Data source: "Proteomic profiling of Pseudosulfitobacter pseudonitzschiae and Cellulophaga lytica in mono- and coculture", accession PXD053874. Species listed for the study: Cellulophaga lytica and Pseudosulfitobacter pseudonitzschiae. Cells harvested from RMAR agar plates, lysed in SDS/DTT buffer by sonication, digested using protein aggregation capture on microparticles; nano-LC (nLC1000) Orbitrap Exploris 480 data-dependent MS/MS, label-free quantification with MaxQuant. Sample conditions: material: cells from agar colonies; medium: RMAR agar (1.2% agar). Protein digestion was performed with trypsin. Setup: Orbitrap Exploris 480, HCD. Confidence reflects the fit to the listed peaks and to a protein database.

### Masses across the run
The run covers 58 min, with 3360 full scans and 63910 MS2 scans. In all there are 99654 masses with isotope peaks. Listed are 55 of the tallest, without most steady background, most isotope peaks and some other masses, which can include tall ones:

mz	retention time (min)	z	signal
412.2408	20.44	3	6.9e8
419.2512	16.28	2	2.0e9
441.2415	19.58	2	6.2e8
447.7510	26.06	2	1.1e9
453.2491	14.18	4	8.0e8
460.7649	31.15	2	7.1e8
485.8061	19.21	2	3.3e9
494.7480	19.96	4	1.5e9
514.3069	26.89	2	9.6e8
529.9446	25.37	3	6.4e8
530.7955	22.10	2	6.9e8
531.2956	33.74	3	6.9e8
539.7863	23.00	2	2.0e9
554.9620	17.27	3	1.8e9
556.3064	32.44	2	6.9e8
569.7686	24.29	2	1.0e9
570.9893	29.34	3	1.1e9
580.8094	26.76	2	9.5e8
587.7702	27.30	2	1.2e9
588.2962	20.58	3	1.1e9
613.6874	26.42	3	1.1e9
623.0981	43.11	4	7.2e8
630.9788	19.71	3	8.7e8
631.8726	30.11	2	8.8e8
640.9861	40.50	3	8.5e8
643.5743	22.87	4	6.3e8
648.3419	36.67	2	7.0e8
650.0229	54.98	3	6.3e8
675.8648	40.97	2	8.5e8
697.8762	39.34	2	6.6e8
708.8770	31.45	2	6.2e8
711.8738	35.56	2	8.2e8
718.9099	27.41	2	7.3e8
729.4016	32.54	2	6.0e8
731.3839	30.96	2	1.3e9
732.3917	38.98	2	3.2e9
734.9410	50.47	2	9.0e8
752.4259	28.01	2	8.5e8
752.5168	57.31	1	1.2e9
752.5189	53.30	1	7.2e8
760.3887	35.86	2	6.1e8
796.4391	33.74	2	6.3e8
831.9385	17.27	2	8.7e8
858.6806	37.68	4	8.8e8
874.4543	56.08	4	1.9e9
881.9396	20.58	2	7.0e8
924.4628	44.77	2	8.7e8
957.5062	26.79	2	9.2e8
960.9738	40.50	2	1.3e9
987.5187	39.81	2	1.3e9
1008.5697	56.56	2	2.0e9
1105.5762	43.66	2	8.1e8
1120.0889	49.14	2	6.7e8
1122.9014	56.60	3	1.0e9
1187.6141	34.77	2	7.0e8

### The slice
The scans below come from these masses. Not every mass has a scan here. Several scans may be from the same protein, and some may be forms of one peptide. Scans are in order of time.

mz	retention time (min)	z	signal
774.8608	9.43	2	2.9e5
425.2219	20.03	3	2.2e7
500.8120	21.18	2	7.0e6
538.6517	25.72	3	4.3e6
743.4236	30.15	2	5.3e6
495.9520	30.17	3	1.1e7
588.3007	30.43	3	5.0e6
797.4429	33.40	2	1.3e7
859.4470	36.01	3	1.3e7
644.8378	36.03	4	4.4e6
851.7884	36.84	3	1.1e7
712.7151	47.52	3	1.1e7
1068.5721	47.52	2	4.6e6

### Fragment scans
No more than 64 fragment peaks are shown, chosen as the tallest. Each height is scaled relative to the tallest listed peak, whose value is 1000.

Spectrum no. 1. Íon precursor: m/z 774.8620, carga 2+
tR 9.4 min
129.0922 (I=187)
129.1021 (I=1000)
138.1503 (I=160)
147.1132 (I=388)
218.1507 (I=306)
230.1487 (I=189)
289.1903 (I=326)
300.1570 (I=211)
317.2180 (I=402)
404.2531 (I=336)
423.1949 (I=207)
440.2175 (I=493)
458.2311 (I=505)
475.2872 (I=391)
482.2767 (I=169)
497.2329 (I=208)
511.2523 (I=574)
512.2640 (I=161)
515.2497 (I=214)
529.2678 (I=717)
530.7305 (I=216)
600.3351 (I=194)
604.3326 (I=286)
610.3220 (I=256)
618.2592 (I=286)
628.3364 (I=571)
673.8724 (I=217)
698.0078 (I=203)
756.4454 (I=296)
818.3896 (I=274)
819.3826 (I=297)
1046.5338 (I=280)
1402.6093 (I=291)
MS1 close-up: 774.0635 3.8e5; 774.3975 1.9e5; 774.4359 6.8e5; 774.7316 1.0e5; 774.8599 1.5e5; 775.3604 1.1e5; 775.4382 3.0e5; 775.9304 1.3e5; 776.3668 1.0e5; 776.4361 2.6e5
What each peak is:
129.1021 → y1-H2O
147.1132 → y1
218.1507 → y2
289.1903 → y3
530.7305 → b10 2+
818.3896 → y8
1402.6093 → b14
Candidate: GTAETRDEEAAEAAK
Assignment confidence: 0.85
Competing matches: something unlisted (prob. 0.15)
Source protein: LmbE family protein (Celly_3144, F0RE06)

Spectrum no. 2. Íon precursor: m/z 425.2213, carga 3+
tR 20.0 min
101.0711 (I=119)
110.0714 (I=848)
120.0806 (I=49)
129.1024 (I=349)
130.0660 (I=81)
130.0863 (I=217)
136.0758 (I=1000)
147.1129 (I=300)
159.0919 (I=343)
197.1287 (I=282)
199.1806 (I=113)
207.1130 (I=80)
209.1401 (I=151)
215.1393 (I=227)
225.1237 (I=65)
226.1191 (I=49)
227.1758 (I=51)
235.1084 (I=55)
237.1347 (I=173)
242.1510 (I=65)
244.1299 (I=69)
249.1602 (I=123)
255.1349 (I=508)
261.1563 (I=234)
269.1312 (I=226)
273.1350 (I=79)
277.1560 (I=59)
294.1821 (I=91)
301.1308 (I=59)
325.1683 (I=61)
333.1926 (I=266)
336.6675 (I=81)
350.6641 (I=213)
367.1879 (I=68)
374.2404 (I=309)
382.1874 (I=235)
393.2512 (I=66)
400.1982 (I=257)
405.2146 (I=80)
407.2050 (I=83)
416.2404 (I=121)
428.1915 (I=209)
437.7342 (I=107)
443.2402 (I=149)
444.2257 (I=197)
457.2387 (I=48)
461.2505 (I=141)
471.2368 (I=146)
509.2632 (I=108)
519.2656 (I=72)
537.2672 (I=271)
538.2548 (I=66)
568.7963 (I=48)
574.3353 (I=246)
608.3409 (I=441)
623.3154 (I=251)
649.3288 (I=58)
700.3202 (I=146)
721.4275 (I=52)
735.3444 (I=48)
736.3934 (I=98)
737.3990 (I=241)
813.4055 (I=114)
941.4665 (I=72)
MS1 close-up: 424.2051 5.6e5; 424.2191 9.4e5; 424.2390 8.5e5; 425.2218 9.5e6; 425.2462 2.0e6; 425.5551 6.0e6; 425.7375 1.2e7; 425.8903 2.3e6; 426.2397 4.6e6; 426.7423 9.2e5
What each peak is:
101.0711 → immonium Q
110.0714 → immonium H
129.1024 → y1-H2O
130.0863 → y1-NH3
136.0758 → immonium Y
147.1129 → y1
159.0919 → immonium W
209.1401 → a2
237.1347 → b2
242.1510 → internal IQ
249.1602 → internal YI-CO
269.1312 → b4 2+
273.1350 → internal YH-CO
277.1560 → internal YI
301.1308 → internal YH
333.1926 → y2
350.6641 → b5 2+
382.1874 → b3-H2O
400.1982 → b3
405.2146 → internal YIQ
407.2050 → b6 2+
437.7342 → y6 2+
443.2402 → y3-H2O
444.2257 → y3-NH3
461.2505 → y3
471.2368 → b7 2+
519.2656 → y7 2+
568.7963 → y8 2+
574.3353 → y4
700.3202 → b5
737.3990 → y5
813.4055 → b6
941.4665 → b7
Candidate: HVYHYIQWK
Assignment confidence: 0.99
Source protein: LmbE family protein (Celly_3144, F0RE06)

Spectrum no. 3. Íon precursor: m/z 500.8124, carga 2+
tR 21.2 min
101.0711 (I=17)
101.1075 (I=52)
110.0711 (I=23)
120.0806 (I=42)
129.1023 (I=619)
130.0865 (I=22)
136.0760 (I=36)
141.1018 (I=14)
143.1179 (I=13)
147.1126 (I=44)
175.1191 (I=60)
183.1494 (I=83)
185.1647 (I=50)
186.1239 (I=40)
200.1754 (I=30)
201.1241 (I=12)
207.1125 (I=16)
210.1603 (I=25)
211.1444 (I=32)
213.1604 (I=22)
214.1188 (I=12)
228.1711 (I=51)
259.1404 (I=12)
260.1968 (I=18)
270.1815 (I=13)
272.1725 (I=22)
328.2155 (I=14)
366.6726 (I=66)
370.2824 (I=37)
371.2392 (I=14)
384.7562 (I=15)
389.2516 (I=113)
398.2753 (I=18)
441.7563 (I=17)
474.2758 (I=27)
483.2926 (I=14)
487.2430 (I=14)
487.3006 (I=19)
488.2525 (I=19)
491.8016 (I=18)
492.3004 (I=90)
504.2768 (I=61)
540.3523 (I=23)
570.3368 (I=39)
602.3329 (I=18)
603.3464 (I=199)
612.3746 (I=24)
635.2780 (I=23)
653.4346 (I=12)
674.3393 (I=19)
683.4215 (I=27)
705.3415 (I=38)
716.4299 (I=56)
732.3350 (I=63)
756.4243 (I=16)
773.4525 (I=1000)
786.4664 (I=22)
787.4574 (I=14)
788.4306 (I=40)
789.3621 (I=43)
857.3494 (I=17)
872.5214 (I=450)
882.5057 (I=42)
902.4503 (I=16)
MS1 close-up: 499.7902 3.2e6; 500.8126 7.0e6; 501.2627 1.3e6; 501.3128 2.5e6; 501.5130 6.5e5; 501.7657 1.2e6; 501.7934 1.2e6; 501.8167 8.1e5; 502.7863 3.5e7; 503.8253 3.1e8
What each peak is:
101.1075 → a1
175.1191 → y1
185.1647 → internal IV-CO
200.1754 → a2
210.1603 → b2-H2O
211.1444 → b2-NH3
213.1604 → internal IV
228.1711 → b2
259.1404 → y2-NH3
270.1815 → internal VGI
370.2824 → a4
371.2392 → y3-H2O
389.2516 → y3
398.2753 → b4
491.8016 → precursor-H2O 2+
492.3004 → precursor-NH3 2+
504.2768 → y4
603.3464 → y5
612.3746 → b6
716.4299 → y6
756.4243 → y7-NH3
773.4525 → y7
872.5214 → y8
Candidate: KVGIVDLTR
Assignment confidence: 0.99
Source protein: LmbE family protein (Celly_3144, F0RE06)

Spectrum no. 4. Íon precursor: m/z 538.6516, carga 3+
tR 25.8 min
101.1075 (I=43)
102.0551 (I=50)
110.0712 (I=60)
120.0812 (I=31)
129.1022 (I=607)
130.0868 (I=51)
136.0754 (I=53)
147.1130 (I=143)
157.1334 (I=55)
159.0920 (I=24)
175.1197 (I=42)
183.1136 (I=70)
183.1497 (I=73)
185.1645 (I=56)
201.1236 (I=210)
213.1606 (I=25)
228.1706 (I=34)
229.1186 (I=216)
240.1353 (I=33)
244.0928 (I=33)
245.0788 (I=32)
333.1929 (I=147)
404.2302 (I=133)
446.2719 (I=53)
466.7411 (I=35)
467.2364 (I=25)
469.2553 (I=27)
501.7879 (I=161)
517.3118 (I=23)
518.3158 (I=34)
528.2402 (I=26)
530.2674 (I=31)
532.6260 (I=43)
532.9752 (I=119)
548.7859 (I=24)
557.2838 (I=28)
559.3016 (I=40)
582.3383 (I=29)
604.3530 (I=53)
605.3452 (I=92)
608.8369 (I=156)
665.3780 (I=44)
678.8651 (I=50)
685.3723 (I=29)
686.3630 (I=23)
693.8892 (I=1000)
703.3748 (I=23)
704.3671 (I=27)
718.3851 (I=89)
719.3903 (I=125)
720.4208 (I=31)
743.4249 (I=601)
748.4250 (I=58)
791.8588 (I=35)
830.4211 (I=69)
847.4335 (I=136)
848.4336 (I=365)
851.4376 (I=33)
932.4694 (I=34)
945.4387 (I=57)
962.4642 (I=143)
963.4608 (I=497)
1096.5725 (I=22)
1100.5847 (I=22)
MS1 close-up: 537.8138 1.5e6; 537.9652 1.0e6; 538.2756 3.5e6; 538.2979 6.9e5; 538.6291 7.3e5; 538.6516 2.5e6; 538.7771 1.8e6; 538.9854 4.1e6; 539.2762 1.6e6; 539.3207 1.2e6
What each peak is:
101.1075 → a1
102.0551 → immonium E
175.1197 → y1
228.1706 → b2
446.2719 → y4
501.7879 → y9 2+
532.9752 → precursor-NH3 3+
559.3016 → y10 2+
608.8369 → y11 2+
665.3780 → y12 2+
685.3723 → y13-NH3 2+
693.8892 → y13 2+
720.4208 → b14 2+
743.4249 → y14 2+
Candidate: KVGIVDLTRGELGTR
Assignment confidence: 0.99
Source protein: LmbE family protein (Celly_3144, F0RE06)

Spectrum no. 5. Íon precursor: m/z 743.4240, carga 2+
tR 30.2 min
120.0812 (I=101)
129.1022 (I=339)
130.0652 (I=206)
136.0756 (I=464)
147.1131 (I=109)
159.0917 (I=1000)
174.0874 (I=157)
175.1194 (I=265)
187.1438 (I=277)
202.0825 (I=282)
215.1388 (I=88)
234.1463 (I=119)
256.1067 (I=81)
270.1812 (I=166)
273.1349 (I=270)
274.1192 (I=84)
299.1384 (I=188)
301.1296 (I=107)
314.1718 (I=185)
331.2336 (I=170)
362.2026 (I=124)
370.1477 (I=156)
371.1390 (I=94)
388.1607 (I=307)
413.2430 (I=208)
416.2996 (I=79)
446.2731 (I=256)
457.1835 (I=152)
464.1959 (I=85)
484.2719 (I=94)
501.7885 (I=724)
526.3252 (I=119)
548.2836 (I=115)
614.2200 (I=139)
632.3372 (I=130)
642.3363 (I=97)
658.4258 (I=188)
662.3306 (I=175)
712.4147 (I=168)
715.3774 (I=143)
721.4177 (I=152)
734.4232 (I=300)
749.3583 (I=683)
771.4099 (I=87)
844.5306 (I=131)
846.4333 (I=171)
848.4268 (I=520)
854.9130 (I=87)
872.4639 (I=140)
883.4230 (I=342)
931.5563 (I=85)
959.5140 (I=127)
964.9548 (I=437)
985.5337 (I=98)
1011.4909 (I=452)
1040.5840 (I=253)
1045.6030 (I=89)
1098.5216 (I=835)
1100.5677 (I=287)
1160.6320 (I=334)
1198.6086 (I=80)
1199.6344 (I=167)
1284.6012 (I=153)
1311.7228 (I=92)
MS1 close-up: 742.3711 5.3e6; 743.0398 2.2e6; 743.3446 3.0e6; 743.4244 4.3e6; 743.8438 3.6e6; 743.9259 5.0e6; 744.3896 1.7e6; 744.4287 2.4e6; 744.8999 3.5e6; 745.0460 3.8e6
Relative to scan 4, the neutral mass is about 128.10 Da lighter. The peaks in common include scan 4's y1, y4 and y9 2+.
What each peak is:
129.1022 → a2
175.1194 → y1
270.1812 → b3
446.2731 → y4
484.2719 → b5
501.7885 → y9 2+
632.3372 → y6
734.4232 → precursor-H2O 2+
771.4099 → y7-NH3
872.4639 → y8-NH3
1040.5840 → b10
1100.5677 → y10-NH3
1199.6344 → y11-NH3
1311.7228 → b13
Candidate: VGIVDLTRGELGTR
Assignment confidence: 0.90
Source protein: LmbE family protein (Celly_3144, F0RE06)

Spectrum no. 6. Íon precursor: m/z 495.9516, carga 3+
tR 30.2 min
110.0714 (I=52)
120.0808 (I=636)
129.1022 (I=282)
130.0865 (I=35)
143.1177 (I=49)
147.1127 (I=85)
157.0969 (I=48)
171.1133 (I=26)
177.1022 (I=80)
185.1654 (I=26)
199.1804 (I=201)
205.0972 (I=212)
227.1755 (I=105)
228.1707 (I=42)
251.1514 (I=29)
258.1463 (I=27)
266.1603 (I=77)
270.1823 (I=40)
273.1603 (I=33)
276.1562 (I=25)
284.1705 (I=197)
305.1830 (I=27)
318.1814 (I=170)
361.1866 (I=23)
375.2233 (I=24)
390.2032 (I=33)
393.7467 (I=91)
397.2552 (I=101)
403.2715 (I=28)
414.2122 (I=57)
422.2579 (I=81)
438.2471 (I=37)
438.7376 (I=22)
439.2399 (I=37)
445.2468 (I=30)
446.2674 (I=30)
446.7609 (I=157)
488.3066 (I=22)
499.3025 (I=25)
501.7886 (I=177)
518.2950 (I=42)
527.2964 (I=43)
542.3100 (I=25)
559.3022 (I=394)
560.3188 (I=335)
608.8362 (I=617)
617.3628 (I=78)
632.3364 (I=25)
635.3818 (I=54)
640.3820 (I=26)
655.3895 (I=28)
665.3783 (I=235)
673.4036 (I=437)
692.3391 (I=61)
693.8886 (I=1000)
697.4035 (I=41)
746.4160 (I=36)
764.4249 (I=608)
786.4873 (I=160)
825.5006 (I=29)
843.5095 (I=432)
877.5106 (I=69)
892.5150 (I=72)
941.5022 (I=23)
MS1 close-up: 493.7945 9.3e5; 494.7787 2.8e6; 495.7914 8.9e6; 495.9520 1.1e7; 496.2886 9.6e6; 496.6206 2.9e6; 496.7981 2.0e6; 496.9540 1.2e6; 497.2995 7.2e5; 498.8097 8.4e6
The same neutral mass as scan 5, in a different charge state and at about the same time. Shared peaks include that scan's b3, y4, y6 and y9 2+.
What each peak is:
129.1022 → a2
157.0969 → b2
270.1823 → b3
445.2468 → y8 2+
446.2674 → y4
501.7886 → y9 2+
559.3022 → y10 2+
608.8362 → y11 2+
632.3364 → y6
665.3783 → y12 2+
693.8886 → y13 2+
Candidate: VGIVDLTRGELGTR
Assignment confidence: 0.99
Source protein: LmbE family protein (Celly_3144, F0RE06)
Further peaks fit a co-eluting peptide: FGLLYLHK, charge 2, m/z 495.79; its peaks: y1 147.1127, b2 205.0972, y2 284.1705, b3 318.1814, y3 397.2552, y4 560.3188, y5 673.4036, y6 786.4873, y7 843.5095

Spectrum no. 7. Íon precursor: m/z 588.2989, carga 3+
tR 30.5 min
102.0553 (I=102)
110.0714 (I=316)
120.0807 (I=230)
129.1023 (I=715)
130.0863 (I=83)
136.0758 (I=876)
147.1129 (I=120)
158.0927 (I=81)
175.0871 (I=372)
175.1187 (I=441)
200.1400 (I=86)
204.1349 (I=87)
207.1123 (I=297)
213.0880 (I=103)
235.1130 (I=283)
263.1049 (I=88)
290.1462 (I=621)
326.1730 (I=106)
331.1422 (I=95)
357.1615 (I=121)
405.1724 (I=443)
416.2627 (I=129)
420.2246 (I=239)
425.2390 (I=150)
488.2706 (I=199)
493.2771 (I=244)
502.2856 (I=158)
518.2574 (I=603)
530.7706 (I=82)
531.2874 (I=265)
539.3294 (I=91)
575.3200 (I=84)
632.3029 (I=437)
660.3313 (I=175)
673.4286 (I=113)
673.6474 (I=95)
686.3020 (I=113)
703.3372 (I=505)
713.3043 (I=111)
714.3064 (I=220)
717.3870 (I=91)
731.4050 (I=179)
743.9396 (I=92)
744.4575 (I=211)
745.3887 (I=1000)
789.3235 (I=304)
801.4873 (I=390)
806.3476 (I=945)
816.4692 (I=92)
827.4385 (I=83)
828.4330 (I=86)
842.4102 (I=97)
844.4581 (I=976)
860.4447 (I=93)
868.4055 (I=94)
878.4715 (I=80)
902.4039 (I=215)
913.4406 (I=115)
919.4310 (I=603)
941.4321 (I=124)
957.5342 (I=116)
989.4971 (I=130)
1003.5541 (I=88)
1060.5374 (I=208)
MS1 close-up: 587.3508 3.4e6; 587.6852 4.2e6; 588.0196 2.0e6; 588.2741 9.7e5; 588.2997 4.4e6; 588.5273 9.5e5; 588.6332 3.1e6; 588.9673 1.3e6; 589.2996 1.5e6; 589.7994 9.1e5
What each peak is:
136.0758 → immonium Y
158.0927 → y1-NH3
175.1187 → y1
213.0880 → internal PD
290.1462 → y2
326.1730 → internal PDI
331.1422 → internal LCN
405.1724 → y3
420.2246 → b3
425.2390 → internal PDIV
518.2574 → y4
632.3029 → b5
703.3372 → y6
745.3887 → b6
789.3235 → y7-NH3
806.3476 → y7
844.4581 → b7
902.4039 → y8-NH3
919.4310 → y8
957.5342 → b8
Candidate: KYQPDIVLCNAIDDR
Assignment confidence: 0.90
Source protein: LmbE family protein (Celly_3144, F0RE06)

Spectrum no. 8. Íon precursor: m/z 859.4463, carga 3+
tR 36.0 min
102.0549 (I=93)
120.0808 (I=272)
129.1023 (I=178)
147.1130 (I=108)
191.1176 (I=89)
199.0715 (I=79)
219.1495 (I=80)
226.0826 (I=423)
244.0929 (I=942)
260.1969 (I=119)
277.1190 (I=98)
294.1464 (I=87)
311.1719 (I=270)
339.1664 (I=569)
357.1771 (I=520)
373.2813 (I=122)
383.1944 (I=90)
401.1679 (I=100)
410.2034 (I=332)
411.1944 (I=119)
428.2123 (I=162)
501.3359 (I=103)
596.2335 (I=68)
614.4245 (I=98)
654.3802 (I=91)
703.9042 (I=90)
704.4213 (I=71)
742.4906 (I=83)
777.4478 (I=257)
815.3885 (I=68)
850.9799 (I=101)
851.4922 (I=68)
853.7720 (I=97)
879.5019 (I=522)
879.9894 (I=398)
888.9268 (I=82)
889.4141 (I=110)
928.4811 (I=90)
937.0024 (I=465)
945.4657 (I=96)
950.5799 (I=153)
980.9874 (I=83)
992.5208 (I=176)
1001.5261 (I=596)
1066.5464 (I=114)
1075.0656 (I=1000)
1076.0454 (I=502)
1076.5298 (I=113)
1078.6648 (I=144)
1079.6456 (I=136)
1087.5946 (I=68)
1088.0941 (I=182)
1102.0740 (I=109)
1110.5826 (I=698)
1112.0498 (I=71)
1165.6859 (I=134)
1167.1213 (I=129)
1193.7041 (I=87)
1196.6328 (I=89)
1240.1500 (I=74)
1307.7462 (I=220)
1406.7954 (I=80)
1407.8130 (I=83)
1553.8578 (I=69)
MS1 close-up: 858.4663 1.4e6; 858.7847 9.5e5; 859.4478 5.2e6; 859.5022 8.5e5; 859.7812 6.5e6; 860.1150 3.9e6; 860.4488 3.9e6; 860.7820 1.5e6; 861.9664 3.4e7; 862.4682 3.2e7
What each peak is:
102.0549 → a1
120.0808 → immonium F
129.1023 → y1-H2O
147.1130 → y1
226.0826 → b2-H2O
244.0929 → b2
260.1969 → y2
277.1190 → internal FE
339.1664 → b3-H2O
357.1771 → b3
373.2813 → y3
410.2034 → b4-H2O
428.2123 → b4
501.3359 → y4
614.4245 → y5
654.3802 → y11 2+
703.9042 → y12 2+
742.4906 → y6
777.4478 → y13 2+
850.9799 → y14 2+
853.7720 → precursor-NH3 3+
928.4811 → y16-NH3 2+
937.0024 → y16 2+
950.5799 → y8
992.5208 → y17-H2O 2+
1001.5261 → y17 2+
1066.5464 → y18-NH3 2+
1075.0656 → y18 2+
1078.6648 → y9
1102.0740 → y19-NH3 2+
1110.5826 → y19 2+
1167.1213 → y20 2+
1193.7041 → y10
1307.7462 → y11
Candidate: ENLAFEDGFFVNDKAHQLQIIK
Assignment confidence: 0.99
Source protein: LmbE family protein (Celly_3144, F0RE06)

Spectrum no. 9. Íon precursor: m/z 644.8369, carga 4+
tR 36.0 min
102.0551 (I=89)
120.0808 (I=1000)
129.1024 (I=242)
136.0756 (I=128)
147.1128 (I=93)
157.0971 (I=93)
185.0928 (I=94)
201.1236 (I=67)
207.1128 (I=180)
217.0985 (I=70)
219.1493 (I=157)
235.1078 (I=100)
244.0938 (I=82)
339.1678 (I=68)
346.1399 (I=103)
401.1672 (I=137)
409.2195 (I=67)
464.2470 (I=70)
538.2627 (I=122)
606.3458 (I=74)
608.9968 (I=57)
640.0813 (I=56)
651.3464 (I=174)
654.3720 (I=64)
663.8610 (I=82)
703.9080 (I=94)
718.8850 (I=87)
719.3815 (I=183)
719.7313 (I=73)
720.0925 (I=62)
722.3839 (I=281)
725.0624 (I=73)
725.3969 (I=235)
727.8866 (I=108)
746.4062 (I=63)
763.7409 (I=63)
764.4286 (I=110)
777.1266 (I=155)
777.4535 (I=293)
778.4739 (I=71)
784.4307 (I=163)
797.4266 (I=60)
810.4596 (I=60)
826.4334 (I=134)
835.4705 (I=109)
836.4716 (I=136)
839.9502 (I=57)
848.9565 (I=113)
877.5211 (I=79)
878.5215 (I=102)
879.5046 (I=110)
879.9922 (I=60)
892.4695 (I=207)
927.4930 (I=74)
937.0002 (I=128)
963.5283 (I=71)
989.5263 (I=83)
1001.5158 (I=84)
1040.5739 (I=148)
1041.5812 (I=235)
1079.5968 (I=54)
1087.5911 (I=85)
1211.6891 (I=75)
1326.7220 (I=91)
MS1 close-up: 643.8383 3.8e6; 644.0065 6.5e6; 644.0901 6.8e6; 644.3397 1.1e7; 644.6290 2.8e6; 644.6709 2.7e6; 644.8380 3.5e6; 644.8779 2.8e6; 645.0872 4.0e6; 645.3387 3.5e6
Same neutral mass as scan 8, in a different charge state and at about the same time. Recurring here: that scan's b2, y1, y11 2+, y12 2+, y13 2+, y16 2+ and y17 2+.
What each peak is:
102.0551 → a1
120.0808 → immonium F
129.1024 → y1-H2O
147.1128 → y1
244.0938 → b2
339.1678 → b3-H2O
654.3720 → y11 2+
703.9080 → y12 2+
777.4535 → y13 2+
879.5046 → y15 2+
937.0002 → y16 2+
1001.5158 → y17 2+
Candidate: ENLAFEDGFFVNDKAHQLQIIK
Assignment confidence: 0.90
Source protein: LmbE family protein (Celly_3144, F0RE06)

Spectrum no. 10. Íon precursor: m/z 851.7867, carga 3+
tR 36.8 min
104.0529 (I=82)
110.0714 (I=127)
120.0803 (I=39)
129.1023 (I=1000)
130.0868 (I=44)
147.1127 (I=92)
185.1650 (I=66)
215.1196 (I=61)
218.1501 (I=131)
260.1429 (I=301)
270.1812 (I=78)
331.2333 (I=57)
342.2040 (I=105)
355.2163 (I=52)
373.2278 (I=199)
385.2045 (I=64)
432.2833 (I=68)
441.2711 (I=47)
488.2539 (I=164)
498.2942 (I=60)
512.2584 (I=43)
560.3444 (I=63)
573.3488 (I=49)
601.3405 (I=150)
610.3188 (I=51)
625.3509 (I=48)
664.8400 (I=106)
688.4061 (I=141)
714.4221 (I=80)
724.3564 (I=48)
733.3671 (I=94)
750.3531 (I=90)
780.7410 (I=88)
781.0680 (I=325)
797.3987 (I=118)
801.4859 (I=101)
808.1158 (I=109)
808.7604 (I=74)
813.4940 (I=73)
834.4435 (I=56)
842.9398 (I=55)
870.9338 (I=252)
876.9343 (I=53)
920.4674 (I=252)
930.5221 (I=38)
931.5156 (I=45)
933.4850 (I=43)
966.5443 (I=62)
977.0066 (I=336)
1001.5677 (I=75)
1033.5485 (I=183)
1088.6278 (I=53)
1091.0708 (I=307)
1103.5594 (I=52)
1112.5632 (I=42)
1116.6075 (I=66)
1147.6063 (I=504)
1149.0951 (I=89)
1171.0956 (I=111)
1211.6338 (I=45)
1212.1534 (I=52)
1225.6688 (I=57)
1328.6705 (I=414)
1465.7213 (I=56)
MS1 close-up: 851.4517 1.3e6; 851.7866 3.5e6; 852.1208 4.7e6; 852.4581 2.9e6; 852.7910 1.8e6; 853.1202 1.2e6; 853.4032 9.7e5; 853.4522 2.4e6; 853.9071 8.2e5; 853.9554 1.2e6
What each peak is:
104.0529 → immonium M
110.0714 → immonium H
120.0803 → immonium F
129.1023 → y1-H2O
130.0868 → y1-NH3
147.1127 → y1
218.1501 → y2
260.1429 → b2
331.2333 → y3
342.2040 → internal LDI
355.2163 → b3-H2O
373.2278 → b3
432.2833 → y4
441.2711 → internal DILV
488.2539 → b4
560.3444 → y6
601.3405 → b5
664.8400 → y14 2+
688.4061 → y8
714.4221 → b6
724.3564 → y15-H2O 2+
733.3671 → y15 2+
797.3987 → y17 2+
801.4859 → y9
813.4940 → b7
870.9338 → y18 2+
876.9343 → b16 2+
920.4674 → y19 2+
930.5221 → y10
933.4850 → b17 2+
977.0066 → y20 2+
1001.5677 → y11
1033.5485 → y21 2+
1088.6278 → b10
1091.0708 → y22 2+
1103.5594 → b22-NH3 2+
1116.6075 → y12
1147.6063 → y23 2+
1225.6688 → b11
1328.6705 → y14
1465.7213 → y15
Candidate: MKLDILVFGAHPDDAELGAGATIAK
Assignment confidence: 0.99
Source protein: LmbE family protein (Celly_3144, F0RE06)

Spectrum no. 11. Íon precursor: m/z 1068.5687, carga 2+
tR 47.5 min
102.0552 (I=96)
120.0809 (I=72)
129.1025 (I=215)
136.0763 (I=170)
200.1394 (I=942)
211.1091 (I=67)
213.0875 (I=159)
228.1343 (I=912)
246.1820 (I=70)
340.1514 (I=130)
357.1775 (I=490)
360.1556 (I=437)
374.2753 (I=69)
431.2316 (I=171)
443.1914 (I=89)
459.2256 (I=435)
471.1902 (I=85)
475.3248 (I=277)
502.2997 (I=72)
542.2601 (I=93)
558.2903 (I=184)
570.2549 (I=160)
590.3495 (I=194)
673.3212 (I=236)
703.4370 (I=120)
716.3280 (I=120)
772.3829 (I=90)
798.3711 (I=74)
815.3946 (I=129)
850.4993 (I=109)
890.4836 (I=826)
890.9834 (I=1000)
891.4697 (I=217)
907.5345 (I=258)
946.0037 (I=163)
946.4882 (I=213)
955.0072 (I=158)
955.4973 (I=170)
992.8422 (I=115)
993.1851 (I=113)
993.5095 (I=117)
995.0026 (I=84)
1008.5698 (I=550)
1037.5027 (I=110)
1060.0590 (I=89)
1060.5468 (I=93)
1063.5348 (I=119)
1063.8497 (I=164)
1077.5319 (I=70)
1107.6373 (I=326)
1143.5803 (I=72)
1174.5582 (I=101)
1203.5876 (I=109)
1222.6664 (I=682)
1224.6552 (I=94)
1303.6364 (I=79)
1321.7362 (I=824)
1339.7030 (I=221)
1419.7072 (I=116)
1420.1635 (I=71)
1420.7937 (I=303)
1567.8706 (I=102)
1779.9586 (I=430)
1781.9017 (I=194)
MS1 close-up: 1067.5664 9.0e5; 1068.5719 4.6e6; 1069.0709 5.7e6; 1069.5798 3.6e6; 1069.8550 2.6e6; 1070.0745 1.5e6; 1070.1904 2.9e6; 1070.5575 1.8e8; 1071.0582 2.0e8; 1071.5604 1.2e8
What each peak is:
102.0552 → immonium E
120.0809 → immonium F
129.1025 → y1-H2O
200.1394 → a2
211.1091 → b2-NH3
213.0875 → internal PD
228.1343 → b2
246.1820 → y2
340.1514 → b3-NH3
357.1775 → b3
360.1556 → internal PDF
374.2753 → y3
459.2256 → internal PDFV
475.3248 → y4
558.2903 → internal PDFVV
590.3495 → y5
673.3212 → internal PDFVVD
703.4370 → y6
716.3280 → b6
798.3711 → b7-NH3
815.3946 → b7
850.4993 → y7
890.4836 → y16 2+
890.9834 → y16 2+ iso1
907.5345 → y8
946.0037 → y17-H2O 2+
946.4882 → y17-NH3 2+
955.0072 → y17 2+
1008.5698 → y9
1060.0590 → precursor-NH3 2+
1107.6373 → y10
1222.6664 → y11
1321.7362 → y12
1420.7937 → y13
1567.8706 → y14
1779.9586 → y16
Candidate: NIEPDFVVDVTGFIDTKVK
Assignment confidence: 0.99
Source protein: LmbE family protein (Celly_3144, F0RE06)

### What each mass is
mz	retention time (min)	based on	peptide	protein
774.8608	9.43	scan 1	GTAETRDEEAAEAAK	LmbE family protein (F0RE06)
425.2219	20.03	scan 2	HVYHYIQWK	LmbE family protein (F0RE06)
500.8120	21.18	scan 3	KVGIVDLTR	LmbE family protein (F0RE06)
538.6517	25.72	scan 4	KVGIVDLTRGELGTR	LmbE family protein (F0RE06)
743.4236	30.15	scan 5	VGIVDLTRGELGTR	LmbE family protein (F0RE06)
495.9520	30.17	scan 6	VGIVDLTRGELGTR	LmbE family protein (F0RE06)
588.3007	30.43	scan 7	KYQPDIVLCNAIDDR	LmbE family protein (F0RE06)
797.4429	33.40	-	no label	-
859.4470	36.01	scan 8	ENLAFEDGFFVNDKAHQLQIIK	LmbE family protein (F0RE06)
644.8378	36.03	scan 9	ENLAFEDGFFVNDKAHQLQIIK	LmbE family protein (F0RE06)
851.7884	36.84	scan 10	MKLDILVFGAHPDDAELGAGATIAK	LmbE family protein (F0RE06)
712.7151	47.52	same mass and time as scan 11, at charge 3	NIEPDFVVDVTGFIDTKVK	LmbE family protein (F0RE06)
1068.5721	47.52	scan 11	NIEPDFVVDVTGFIDTKVK	LmbE family protein (F0RE06)

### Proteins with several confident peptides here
- Scans 1, 2, 3, 4, 5, 6, 7, 8, 9, 10 and 11: 9 peptides of LmbE family protein (Celly_3144, F0RE06). These scans cover residues 1-25, 32-61, 69-90, 94-108 and 147-174 of its 238 residues.